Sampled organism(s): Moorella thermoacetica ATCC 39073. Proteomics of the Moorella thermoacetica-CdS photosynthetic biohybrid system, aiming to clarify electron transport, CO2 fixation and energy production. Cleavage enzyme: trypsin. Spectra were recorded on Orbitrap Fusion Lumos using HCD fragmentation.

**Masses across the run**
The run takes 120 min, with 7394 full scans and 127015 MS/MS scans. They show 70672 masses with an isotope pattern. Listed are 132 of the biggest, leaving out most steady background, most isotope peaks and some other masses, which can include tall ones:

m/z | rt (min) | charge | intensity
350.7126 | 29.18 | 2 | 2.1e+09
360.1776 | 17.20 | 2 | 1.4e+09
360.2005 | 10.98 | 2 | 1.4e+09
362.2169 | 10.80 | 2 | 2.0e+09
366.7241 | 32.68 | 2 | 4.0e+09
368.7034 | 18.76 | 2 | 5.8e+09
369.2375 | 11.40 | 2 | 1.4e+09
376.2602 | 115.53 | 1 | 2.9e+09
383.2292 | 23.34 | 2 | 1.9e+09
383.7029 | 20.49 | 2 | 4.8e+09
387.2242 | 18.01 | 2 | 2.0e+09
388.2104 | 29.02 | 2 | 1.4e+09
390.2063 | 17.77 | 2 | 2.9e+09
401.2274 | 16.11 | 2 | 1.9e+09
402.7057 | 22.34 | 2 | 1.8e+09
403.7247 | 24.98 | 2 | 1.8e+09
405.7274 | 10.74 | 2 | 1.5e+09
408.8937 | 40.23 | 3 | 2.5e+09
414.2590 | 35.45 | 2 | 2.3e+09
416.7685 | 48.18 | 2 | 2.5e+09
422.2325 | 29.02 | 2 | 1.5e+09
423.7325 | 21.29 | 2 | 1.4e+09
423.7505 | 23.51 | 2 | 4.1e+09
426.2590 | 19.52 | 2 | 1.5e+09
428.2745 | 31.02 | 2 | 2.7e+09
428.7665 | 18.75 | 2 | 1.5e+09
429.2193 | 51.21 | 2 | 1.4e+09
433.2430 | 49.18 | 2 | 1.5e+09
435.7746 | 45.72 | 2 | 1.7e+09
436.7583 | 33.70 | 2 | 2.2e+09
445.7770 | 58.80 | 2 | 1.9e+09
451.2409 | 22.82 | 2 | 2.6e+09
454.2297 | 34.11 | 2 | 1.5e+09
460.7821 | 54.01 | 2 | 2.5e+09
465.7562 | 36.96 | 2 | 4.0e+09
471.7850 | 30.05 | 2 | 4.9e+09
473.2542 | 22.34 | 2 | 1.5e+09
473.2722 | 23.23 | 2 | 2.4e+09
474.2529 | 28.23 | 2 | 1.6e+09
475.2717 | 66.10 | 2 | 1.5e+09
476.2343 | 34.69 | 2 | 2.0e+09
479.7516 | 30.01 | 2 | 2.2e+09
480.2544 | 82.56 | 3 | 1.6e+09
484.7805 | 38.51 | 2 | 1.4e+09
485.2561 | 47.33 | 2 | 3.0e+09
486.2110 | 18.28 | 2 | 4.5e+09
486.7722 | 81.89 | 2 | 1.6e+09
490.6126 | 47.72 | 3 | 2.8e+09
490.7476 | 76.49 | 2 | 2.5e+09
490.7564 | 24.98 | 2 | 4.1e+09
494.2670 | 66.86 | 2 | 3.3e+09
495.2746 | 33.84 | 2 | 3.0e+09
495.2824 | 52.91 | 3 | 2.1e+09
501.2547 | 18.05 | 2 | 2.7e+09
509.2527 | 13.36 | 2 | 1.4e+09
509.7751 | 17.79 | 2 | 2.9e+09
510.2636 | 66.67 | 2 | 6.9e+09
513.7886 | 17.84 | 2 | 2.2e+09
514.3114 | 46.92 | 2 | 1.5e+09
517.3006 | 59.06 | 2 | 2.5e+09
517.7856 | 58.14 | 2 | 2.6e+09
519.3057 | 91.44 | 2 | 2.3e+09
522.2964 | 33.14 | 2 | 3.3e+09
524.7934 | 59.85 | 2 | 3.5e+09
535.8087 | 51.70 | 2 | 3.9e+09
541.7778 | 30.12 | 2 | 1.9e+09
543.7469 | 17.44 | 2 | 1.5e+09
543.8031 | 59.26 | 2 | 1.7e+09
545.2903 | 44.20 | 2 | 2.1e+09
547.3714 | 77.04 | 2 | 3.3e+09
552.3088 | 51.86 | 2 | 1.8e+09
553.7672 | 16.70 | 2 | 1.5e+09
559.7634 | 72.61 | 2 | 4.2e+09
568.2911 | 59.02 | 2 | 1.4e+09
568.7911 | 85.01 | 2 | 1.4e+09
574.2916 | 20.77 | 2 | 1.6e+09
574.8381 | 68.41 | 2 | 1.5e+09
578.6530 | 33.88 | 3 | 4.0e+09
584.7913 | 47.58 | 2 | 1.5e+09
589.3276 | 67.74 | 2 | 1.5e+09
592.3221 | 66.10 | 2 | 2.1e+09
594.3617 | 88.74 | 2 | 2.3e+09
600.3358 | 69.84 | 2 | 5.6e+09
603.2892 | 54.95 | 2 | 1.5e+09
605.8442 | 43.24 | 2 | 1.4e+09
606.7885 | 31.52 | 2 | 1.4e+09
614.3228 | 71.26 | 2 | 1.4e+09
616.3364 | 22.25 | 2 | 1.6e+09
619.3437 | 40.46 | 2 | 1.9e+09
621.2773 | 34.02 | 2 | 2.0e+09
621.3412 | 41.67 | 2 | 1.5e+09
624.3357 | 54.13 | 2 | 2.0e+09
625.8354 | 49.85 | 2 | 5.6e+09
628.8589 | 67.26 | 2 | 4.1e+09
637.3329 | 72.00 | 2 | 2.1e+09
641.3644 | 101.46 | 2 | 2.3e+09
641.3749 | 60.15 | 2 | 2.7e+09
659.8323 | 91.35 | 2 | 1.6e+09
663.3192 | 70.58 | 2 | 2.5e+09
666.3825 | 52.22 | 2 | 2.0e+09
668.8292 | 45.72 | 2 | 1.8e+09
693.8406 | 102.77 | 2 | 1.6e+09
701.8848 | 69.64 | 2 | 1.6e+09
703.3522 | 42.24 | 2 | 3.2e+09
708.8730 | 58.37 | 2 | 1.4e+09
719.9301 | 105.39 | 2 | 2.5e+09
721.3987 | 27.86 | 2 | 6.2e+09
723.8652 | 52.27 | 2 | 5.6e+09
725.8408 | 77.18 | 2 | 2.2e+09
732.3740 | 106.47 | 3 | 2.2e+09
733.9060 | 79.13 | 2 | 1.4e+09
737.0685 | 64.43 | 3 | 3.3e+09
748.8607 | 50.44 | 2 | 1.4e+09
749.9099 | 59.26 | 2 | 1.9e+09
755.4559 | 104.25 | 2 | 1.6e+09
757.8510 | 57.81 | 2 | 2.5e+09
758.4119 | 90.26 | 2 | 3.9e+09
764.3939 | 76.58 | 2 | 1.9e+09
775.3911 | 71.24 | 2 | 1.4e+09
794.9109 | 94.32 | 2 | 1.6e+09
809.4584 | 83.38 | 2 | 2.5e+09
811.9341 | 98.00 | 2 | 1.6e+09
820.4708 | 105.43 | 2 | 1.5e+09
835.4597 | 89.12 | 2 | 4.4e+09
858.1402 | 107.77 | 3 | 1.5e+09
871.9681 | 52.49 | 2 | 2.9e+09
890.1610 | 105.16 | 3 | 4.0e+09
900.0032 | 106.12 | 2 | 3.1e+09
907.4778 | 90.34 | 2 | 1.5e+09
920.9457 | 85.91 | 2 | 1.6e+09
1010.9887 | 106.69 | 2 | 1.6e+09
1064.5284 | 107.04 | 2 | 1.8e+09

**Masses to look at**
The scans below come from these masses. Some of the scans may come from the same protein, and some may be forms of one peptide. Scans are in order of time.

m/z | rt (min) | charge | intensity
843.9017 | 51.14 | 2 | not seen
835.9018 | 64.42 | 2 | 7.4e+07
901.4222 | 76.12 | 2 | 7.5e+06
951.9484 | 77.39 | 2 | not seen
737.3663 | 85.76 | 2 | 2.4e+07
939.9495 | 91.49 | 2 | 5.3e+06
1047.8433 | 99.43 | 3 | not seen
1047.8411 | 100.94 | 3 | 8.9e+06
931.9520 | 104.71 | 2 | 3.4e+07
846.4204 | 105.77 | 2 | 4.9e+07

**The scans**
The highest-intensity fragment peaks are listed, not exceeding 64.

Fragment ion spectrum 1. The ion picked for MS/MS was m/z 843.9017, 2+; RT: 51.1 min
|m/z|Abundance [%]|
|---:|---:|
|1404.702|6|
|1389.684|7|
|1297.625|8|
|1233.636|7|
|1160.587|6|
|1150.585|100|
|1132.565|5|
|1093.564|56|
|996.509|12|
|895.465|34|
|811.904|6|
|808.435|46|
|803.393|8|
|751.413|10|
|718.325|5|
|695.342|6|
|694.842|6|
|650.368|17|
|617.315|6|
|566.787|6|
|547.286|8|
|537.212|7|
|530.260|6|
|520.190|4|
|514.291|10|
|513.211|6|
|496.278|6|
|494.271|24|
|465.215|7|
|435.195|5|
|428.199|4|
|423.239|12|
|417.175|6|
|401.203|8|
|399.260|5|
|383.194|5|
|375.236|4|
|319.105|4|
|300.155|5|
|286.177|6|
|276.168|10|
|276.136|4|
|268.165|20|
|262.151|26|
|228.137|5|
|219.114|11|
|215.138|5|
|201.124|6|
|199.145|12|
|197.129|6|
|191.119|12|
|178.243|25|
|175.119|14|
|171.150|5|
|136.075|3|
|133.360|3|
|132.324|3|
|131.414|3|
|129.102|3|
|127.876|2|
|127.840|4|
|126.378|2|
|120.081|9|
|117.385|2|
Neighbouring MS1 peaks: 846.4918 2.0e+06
Marked peaks: y1+ +R (175.119), y2+ +T (276.168), y3+ +F (423.239), y4+ +A (494.271), y6+ +GV (650.368), y7+ +T (751.413), y8+ +G (808.435), y9+ +S (895.465), y10+ +T (996.509), y11+ +P (1093.564), y11++ (547.286), y12+ +G (1150.585), y13+ +M[Oxidation] (1297.625), b2+ +AF (219.114), b3+ +G (276.136), b5+ +NM[Oxidation] (537.212), y12-H2O+ (1132.565), y12-H2O++ (566.787), b5-NH3+ (520.190), a2+ (191.119), p-CH4SO++ (811.904), internal GVA (228.137), F immonium (120.081)
Top hit: AFGNM[Oxidation]GPTSGTGVAFTR
Est. probability: 0.99

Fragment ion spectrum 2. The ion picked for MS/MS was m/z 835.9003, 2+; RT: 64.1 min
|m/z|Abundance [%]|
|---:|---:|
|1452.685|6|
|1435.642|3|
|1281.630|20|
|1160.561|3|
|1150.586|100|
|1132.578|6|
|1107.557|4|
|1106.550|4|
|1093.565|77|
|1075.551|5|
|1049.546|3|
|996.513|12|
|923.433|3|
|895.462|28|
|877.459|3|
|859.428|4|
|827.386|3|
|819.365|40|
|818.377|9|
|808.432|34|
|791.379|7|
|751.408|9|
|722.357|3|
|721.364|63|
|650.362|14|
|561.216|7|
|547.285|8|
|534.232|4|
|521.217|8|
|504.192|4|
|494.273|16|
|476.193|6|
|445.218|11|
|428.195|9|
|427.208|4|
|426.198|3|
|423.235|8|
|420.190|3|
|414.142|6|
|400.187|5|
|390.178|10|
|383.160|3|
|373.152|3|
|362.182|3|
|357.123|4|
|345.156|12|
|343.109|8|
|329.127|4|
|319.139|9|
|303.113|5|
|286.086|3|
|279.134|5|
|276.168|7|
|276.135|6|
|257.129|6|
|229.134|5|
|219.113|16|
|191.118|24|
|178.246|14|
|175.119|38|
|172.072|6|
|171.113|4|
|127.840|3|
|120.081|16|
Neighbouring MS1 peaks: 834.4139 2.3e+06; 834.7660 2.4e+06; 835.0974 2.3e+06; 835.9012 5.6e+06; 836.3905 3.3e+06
Compared with scan 1, this peptide measures about 16.00 Da lighter. The peaks in common include scan 1's y6+, y7+, y8+, y9+, y10+, y11+, y11++ and y12+. Shifted by that mass: scan 1's b5+ to 521.217, y13+ to 1281.630.
Marked peaks: y1+ +R (175.119), y2+ +T (276.168), y3+ +F (423.235), y4+ +A (494.273), y6+ +GV (650.362), y7+ +T (751.408), y8+ +G (808.432), y9+ +S (895.462), y10+ +T (996.513), y11+ +P (1093.565), y11++ (547.285), y12+ +G (1150.586), y13+ +M (1281.630), y15+ +GN (1452.685), b2+ +AF (219.113), b3+ +G (276.135), b4+ +N (390.178), b5+ +M (521.217), y9-H2O+ (877.459), y11-H2O+ (1075.551), y12-H2O+ (1132.578), y16-H2O++ (791.379), b4-NH3+ (373.152), b5-NH3+ (504.192), b6-NH3+ (561.216), a2+ (191.118), a4+ (362.182), p-NH3++ (827.386), internal VA (171.113), internal GN (172.072), internal GNM (303.113), internal FGN (319.139), F immonium (120.081)
Top hit: AFGNMGPTSGTGVAFTR
Est. probability: 0.99

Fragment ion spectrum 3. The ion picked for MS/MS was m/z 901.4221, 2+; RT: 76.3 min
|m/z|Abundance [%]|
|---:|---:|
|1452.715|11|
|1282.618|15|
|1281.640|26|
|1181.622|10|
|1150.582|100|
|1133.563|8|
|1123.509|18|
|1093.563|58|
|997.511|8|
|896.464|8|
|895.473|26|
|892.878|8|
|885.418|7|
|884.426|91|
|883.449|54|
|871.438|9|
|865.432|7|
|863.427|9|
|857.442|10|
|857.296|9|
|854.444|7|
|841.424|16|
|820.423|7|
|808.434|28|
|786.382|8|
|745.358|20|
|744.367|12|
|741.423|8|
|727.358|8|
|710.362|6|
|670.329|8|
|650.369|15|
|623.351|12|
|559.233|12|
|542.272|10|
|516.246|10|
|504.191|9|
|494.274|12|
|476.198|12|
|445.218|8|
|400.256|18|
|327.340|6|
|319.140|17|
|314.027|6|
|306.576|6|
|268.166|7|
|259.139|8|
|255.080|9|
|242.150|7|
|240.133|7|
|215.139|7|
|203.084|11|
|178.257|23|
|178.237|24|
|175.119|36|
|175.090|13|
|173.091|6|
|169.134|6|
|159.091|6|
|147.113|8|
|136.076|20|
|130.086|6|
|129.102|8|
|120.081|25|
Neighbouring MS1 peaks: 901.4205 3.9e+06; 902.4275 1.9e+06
Relative to scan 2, this peptide measures about 131.04 Da heavier. Shared peaks include that scan's y4+, y6+, y8+, y9+, y11+, y12+, y13+ and y15+.
Marked peaks: y1+ +R (175.119), y4+ +AFT (494.274), y6+ +GV (650.369), y8+ +GT (808.434), y9+ +S (895.473), y11+ +PT (1093.563), y12+ +G (1150.582), y13+ +M (1281.640), y15+ +GN (1452.715), b2+ +MA (203.084), y2-NH3+ (259.139), y12-NH3+ (1133.563), b5-NH3+ (504.191), a2+ (175.090), internal FGN (319.140), F immonium (120.081)
Top hit: MAFGNMGPTSGTGVAFTR
Est. probability: 0.99

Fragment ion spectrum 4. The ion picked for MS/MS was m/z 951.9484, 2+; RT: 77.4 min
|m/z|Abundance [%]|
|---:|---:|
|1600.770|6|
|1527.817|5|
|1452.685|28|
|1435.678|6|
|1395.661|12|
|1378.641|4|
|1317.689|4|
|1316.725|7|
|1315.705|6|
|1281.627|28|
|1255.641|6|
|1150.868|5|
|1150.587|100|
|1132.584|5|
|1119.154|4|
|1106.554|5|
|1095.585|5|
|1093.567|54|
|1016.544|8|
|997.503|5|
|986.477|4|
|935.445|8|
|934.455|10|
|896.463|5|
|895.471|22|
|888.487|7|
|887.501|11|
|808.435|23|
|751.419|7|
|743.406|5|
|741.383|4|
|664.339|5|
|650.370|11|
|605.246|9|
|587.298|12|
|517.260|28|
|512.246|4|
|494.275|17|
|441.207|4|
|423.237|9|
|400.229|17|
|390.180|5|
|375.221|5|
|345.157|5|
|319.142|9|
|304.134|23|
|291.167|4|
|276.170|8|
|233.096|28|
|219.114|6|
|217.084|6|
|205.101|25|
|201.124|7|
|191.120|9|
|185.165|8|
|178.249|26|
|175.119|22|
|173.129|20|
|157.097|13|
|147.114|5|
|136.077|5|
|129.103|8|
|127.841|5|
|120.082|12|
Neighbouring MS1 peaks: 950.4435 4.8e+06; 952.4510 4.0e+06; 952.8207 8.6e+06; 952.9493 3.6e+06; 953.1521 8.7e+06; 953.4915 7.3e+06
Compared with scan 3, the neutral mass is about 101.05 Da heavier. The peaks in common include that scan's y4+, y6+, y8+, y9+, y11+, y12+, y13+ and y15+. Shifted by that mass: scan 3's b2+ to 304.134 (b3+ here).
Marked peaks: y1+ +R (175.119), y2+ +T (276.170), y3+ +F (423.237), y4+ +A (494.275), y6+ +GV (650.370), y7+ +T (751.419), y8+ +G (808.435), y9+ +S (895.471), y11+ +PT (1093.567), y12+ +G (1150.587), y13+ +M (1281.627), y14+ +N (1395.661), y15+ +G (1452.685), b2+ +TM (233.096), b3+ +A (304.134), y12-H2O+ (1132.584), y14-NH3+ (1378.641), y15-NH3+ (1435.678), b6-NH3+ (605.246), a2+ (205.101), internal GV-CO (129.103), internal GV (157.097), internal AF-CO (191.120), internal AF (219.114), internal FGN (319.142), internal AFGN (390.180), F immonium (120.082)
Top hit: TMAFGNMGPTSGTGVAFTR
Est. probability: 0.99

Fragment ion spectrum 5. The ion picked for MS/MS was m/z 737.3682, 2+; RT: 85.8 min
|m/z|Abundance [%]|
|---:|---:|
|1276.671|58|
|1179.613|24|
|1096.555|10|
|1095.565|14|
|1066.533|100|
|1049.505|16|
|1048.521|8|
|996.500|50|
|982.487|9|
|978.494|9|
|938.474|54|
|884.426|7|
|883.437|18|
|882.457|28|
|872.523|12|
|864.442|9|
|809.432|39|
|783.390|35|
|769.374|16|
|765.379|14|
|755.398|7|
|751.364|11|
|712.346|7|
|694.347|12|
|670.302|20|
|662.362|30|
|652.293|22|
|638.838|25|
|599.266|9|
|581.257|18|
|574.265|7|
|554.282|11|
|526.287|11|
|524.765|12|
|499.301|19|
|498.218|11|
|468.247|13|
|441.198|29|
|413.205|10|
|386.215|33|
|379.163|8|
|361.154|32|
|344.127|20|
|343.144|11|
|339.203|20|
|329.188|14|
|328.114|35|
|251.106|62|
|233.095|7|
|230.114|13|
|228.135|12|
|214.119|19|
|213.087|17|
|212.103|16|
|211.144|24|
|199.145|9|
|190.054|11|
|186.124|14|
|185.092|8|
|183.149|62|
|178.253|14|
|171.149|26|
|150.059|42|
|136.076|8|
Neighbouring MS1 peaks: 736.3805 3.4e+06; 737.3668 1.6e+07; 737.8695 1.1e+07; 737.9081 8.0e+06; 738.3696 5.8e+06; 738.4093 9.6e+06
Marked peaks: y1+ +M (150.059), y2+ +T (251.106), y3+ +Q (379.163), b2+ +IP (211.144), b4+ +DD (441.198), b5+ +L (554.282), b7+ +GT (712.346), b8+ +A (783.390), b9+ +V (882.457), b10+ +N (996.500), b11+ +V (1095.565), y2-H2O+ (233.095), y3-H2O+ (361.154), y5-H2O+ (574.265), b7-H2O+ (694.347), b8-H2O+ (765.379), b9-H2O+ (864.442), b10-H2O+ (978.494), a2+ (183.149), a4+ (413.205), a5+ (526.287), a8+ (755.398), internal GTA-H2O (212.103), internal GTA (230.114), internal PDD (328.114), internal PDDLG (498.218), internal PDDLGT (599.266)
Top hit: IPDDLGTAVNVQTM
Est. probability: 0.99

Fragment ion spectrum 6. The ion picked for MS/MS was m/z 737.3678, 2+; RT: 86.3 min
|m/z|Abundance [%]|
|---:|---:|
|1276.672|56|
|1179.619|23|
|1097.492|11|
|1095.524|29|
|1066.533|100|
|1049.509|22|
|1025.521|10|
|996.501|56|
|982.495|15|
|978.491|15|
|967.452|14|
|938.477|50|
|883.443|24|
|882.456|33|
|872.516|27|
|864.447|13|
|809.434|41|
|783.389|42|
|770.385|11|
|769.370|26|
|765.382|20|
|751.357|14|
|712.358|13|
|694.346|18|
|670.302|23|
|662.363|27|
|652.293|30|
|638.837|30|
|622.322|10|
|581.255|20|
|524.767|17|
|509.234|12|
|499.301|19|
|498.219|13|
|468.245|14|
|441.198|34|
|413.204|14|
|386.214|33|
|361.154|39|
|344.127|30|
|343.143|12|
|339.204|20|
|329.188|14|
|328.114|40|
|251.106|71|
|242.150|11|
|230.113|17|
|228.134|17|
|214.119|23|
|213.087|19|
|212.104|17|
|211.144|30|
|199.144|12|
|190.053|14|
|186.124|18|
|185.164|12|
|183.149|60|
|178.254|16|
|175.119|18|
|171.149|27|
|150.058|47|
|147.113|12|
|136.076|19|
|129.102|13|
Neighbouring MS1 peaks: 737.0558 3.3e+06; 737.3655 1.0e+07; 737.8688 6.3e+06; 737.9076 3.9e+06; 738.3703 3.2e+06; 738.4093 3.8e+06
The same precursor as scan 5 and at about the same time. The peaks in common include that scan's b2+, b4+, b7+, b8+, b9+, b10+, y1+ and y2+.
Marked peaks: y1+ +M (150.058), y2+ +T (251.106), b2+ +IP (211.144), b4+ +DD (441.198), b7+ +LGT (712.358), b8+ +A (783.389), b9+ +V (882.456), b10+ +N (996.501), y3-H2O+ (361.154), b7-H2O+ (694.346), b8-H2O+ (765.382), b9-H2O+ (864.447), b10-H2O+ (978.491), a2+ (183.149), a4+ (413.204), internal GTA-H2O (212.104), internal GTA (230.113), internal PDD (328.114), internal PDDLG (498.219)
Top hit: IPDDLGTAVNVQTM
Est. probability: 0.99

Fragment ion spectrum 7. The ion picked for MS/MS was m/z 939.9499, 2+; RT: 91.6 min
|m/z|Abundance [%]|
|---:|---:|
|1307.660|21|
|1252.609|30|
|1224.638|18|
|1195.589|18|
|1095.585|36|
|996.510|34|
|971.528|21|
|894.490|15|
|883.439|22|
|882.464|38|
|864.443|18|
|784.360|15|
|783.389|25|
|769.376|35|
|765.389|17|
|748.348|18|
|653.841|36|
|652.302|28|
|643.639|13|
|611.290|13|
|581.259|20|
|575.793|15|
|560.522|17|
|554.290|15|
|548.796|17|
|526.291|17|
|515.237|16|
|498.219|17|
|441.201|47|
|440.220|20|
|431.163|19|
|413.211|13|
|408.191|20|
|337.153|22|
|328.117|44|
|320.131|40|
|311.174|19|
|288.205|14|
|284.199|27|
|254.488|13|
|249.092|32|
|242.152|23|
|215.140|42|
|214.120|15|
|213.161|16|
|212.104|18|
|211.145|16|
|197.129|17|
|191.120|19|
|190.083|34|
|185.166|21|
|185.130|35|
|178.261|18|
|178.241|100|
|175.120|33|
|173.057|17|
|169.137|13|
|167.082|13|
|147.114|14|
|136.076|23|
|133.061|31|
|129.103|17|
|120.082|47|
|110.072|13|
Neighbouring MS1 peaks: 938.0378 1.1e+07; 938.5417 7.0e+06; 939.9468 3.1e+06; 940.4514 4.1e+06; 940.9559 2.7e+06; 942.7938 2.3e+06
Compared with scan 5, this peptide measures about 405.16 Da heavier. Shared peaks include that scan's b2+, b4+, b5+, b8+, b9+, b10+ and b11+.
Marked peaks: y1+ +N (133.061), y2+ +G (190.083), y3+ +F (337.153), y4+ +A (408.191), b2+ +IP (211.145), b4+ +DD (441.201), b5+ +L (554.290), b8+ +GTA (783.389), b9+ +V (882.464), b10+ +N (996.510), b11+ +V (1095.585), y2-NH3+ (173.057), y3-NH3+ (320.131), b8-H2O+ (765.389), b9-H2O+ (864.443), b13-NH3+ (1307.660), a5+ (526.291), internal PDD (328.117), F immonium (120.082)
Top hit: IPDDLGTAVNVQTM[Oxidation]AFGN
Est. probability: 0.99

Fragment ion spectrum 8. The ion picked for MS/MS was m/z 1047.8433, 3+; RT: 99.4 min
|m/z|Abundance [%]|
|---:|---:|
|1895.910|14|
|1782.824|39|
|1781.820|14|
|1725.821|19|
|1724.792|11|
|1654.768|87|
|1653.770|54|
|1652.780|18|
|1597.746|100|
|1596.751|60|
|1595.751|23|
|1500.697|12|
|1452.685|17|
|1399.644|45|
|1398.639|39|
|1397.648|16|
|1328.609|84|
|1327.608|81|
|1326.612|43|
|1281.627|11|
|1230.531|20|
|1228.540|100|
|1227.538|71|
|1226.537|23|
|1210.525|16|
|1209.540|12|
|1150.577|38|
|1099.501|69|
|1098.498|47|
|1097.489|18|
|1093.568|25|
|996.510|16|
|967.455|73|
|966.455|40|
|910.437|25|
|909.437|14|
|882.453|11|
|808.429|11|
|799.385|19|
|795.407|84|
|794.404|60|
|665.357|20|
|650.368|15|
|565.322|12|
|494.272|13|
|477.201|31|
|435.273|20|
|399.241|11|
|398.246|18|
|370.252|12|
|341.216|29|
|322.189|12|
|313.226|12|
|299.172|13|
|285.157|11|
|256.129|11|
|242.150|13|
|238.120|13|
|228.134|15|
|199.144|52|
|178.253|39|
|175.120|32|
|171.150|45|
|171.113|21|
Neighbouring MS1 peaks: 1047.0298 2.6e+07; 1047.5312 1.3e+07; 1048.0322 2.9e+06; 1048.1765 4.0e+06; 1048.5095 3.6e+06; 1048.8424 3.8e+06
Against scan 7, this peptide measures about 1262.62 Da heavier. Shared peaks include scan 7's b9+ and b10+. Shifted by that mass: scan 7's y2+ to 1452.685 (y15+ here).
Marked peaks: y1+ +R (175.120), y4+ +AFT (494.272), y6+ +GV (650.368), y8+ +GT (808.429), y11+ +PTS (1093.568), y12+ +G (1150.577), y13+ +M (1281.627), y15+ +GN (1452.685), y18++ +M[Oxidation]AF (909.437), b9+ (882.453), b10+ +N (996.510), y17-H2O+ (1652.780), y17-NH3+ (1653.770), y28-H2O++ (1399.644), y17-NH3+ isotope (1654.768)
Top hit: IPDDLGTAVNVQTM[Oxidation]AFGNMGPTSGTGVAFTR
Est. probability: 0.80
Alternative assignments: IPDELGTAVNVQSM[Oxidation]AFGNMGPTSGTGVAFTR 0.10
More than one peptide fits the precursor and some of the fragments.

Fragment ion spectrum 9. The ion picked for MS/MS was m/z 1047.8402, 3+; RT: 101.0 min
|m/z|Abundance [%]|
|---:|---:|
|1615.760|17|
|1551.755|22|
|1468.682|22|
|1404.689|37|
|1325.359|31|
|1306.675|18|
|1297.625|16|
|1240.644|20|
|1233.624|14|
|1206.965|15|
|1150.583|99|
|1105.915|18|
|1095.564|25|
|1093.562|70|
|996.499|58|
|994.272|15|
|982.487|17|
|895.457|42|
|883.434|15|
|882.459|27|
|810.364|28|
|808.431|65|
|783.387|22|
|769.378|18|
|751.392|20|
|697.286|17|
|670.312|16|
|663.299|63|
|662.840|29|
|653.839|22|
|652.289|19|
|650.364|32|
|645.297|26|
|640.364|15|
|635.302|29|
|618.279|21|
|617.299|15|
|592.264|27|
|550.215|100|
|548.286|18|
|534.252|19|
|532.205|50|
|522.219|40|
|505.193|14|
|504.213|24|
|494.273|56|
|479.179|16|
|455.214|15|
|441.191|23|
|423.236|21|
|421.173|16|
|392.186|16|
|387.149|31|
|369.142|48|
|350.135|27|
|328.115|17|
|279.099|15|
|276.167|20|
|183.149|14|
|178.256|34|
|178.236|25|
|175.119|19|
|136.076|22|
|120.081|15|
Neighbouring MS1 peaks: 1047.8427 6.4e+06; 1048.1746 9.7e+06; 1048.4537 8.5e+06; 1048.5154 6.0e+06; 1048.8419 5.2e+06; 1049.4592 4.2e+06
Relative to scan 7, this peptide measures about 1262.61 Da heavier. The peaks in common include scan 7's b4+, b8+, b9+, b10+ and b11+.
Marked peaks: y1+ +R (175.119), y2+ +T (276.167), y3+ +F (423.236), y4+ +A (494.273), y6+ +GV (650.364), y8+ +GT (808.431), y9+ +S (895.457), y11+ +PT (1093.562), y12+ +G (1150.583), y13+ +M[Oxidation] (1297.625), y15+ +GN (1468.682), y16+ +F (1615.760), b4+ (441.191), b8+ (783.387), b9+ +V (882.459), b10+ +N (996.499), b11+ +V (1095.564), y13-CH4SO+ (1233.624), y15-CH4SO+ (1404.689), y16-CH4SO+ (1551.755), b13-H2O+ (1306.675), a2+ (183.149), internal PDD (328.115), F immonium (120.081)
Top hit: IPDDLGTAVNVQTMAFGNM[Oxidation]GPTSGTGVAFTR
Est. probability: 0.99

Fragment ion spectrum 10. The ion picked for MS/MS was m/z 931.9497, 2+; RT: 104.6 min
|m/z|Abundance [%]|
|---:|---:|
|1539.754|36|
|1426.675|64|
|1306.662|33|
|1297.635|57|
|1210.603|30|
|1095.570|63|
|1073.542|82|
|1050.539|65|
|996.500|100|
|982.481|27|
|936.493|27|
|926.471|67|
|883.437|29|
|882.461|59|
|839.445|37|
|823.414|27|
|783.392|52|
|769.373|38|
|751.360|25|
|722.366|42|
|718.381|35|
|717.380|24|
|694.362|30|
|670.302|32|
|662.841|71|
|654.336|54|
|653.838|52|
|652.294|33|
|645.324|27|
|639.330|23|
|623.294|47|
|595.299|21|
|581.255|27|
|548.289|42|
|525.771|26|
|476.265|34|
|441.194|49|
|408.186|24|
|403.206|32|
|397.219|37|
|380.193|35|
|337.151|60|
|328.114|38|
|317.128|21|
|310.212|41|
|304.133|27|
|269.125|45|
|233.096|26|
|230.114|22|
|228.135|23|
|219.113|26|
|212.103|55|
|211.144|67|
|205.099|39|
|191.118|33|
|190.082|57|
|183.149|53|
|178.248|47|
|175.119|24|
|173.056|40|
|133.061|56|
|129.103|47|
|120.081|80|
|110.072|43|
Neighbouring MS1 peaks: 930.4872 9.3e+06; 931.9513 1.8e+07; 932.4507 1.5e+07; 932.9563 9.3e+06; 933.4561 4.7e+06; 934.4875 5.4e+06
Against scan 7, the neutral mass is about 16.00 Da lighter. The peaks in common include that scan's b8+, b9+, b10+, b11+, y1+, y2+, y3+ and y4+.
Marked peaks: y1+ +N (133.061), y2+ +G (190.082), y3+ +F (337.151), y4+ +A (408.186), b2+ +IP (211.144), b4+ +DD (441.194), b8+ (783.392), b9+ +V (882.461), b10+ +N (996.500), b11+ +V (1095.570), y2-NH3+ (173.056), b13-H2O+ (1306.662), a2+ (183.149), internal GTA-H2O (212.103), internal GTA (230.114), internal TMA (304.133), internal PDD (328.114), F immonium (120.081)
Top hit: IPDDLGTAVNVQTMAFGN
Est. probability: 0.99

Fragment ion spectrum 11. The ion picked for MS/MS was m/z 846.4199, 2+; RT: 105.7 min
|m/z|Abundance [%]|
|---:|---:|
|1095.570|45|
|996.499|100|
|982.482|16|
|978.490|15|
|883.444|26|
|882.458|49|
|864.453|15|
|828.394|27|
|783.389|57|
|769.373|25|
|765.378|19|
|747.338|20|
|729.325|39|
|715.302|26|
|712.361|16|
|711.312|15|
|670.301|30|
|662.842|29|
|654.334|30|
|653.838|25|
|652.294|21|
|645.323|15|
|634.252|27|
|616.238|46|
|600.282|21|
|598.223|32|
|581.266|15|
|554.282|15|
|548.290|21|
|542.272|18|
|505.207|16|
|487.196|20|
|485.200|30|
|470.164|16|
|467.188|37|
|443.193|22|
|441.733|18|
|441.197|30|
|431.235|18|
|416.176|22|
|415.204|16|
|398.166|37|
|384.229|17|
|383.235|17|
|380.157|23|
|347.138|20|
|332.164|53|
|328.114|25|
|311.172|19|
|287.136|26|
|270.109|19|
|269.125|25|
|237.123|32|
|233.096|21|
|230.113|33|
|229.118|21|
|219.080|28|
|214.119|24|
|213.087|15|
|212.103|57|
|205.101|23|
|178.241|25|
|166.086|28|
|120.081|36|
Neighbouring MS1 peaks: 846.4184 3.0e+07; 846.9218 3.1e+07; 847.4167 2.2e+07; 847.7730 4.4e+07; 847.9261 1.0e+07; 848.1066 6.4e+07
Compared with scan 10, this peptide measures about 171.06 Da lighter. Recurring here: scan 10's b4+, b8+, b9+, b10+ and b11+. Shifted by that mass: that scan's y3+ to 166.086 (y1+ here), y4+ to 237.123 (y2+ here).
Marked peaks: y1+ +F (166.086), y2+ +A (237.123), b4+ (441.197), b5+ +L (554.282), b8+ +GTA (783.389), b9+ +V (882.458), b10+ +N (996.499), b11+ +V (1095.570), b8-H2O+ (765.378), b9-H2O+ (864.453), b10-H2O+ (978.490), internal GTA-H2O (212.103), internal GTA (230.113), internal PDD (328.114), F immonium (120.081)
Top hit: IPDDLGTAVNVQTMAF
Est. probability: 0.99

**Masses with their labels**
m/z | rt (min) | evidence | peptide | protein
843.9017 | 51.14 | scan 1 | AFGNM[Oxidation]GPTSGTGVAFTR | Pyruvate, phosphate dikinase (Q2RKV2)
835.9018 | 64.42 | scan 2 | AFGNMGPTSGTGVAFTR | Pyruvate, phosphate dikinase (Q2RKV2)
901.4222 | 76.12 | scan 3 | MAFGNMGPTSGTGVAFTR | Pyruvate, phosphate dikinase (Q2RKV2)
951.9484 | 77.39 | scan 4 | TMAFGNMGPTSGTGVAFTR | Pyruvate, phosphate dikinase (Q2RKV2)
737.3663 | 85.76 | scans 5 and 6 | IPDDLGTAVNVQTM | Pyruvate, phosphate dikinase (Q2RKV2)
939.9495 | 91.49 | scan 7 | IPDDLGTAVNVQTM[Oxidation]AFGN | Pyruvate, phosphate dikinase (Q2RKV2)
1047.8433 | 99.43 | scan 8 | IPDDLGTAVNVQTM[Oxidation]AFGNMGPTSGTGVAFTR (uncertain) | Pyruvate, phosphate dikinase (Q2RKV2), if the peptide is right
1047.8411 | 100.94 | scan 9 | IPDDLGTAVNVQTMAFGNM[Oxidation]GPTSGTGVAFTR | Pyruvate, phosphate dikinase (Q2RKV2)
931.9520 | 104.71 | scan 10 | IPDDLGTAVNVQTMAFGN | Pyruvate, phosphate dikinase (Q2RKV2)
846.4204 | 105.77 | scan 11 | IPDDLGTAVNVQTMAF | Pyruvate, phosphate dikinase (Q2RKV2)

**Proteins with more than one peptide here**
- Scans 1, 2, 3, 4, 5, 6, 7, 9, 10 and 11: 7 peptides of Pyruvate, phosphate dikinase (Moth_0607, Q2RKV2). These scans cover residues 230-260 of its 884 residues. Scan 8 may belong here too.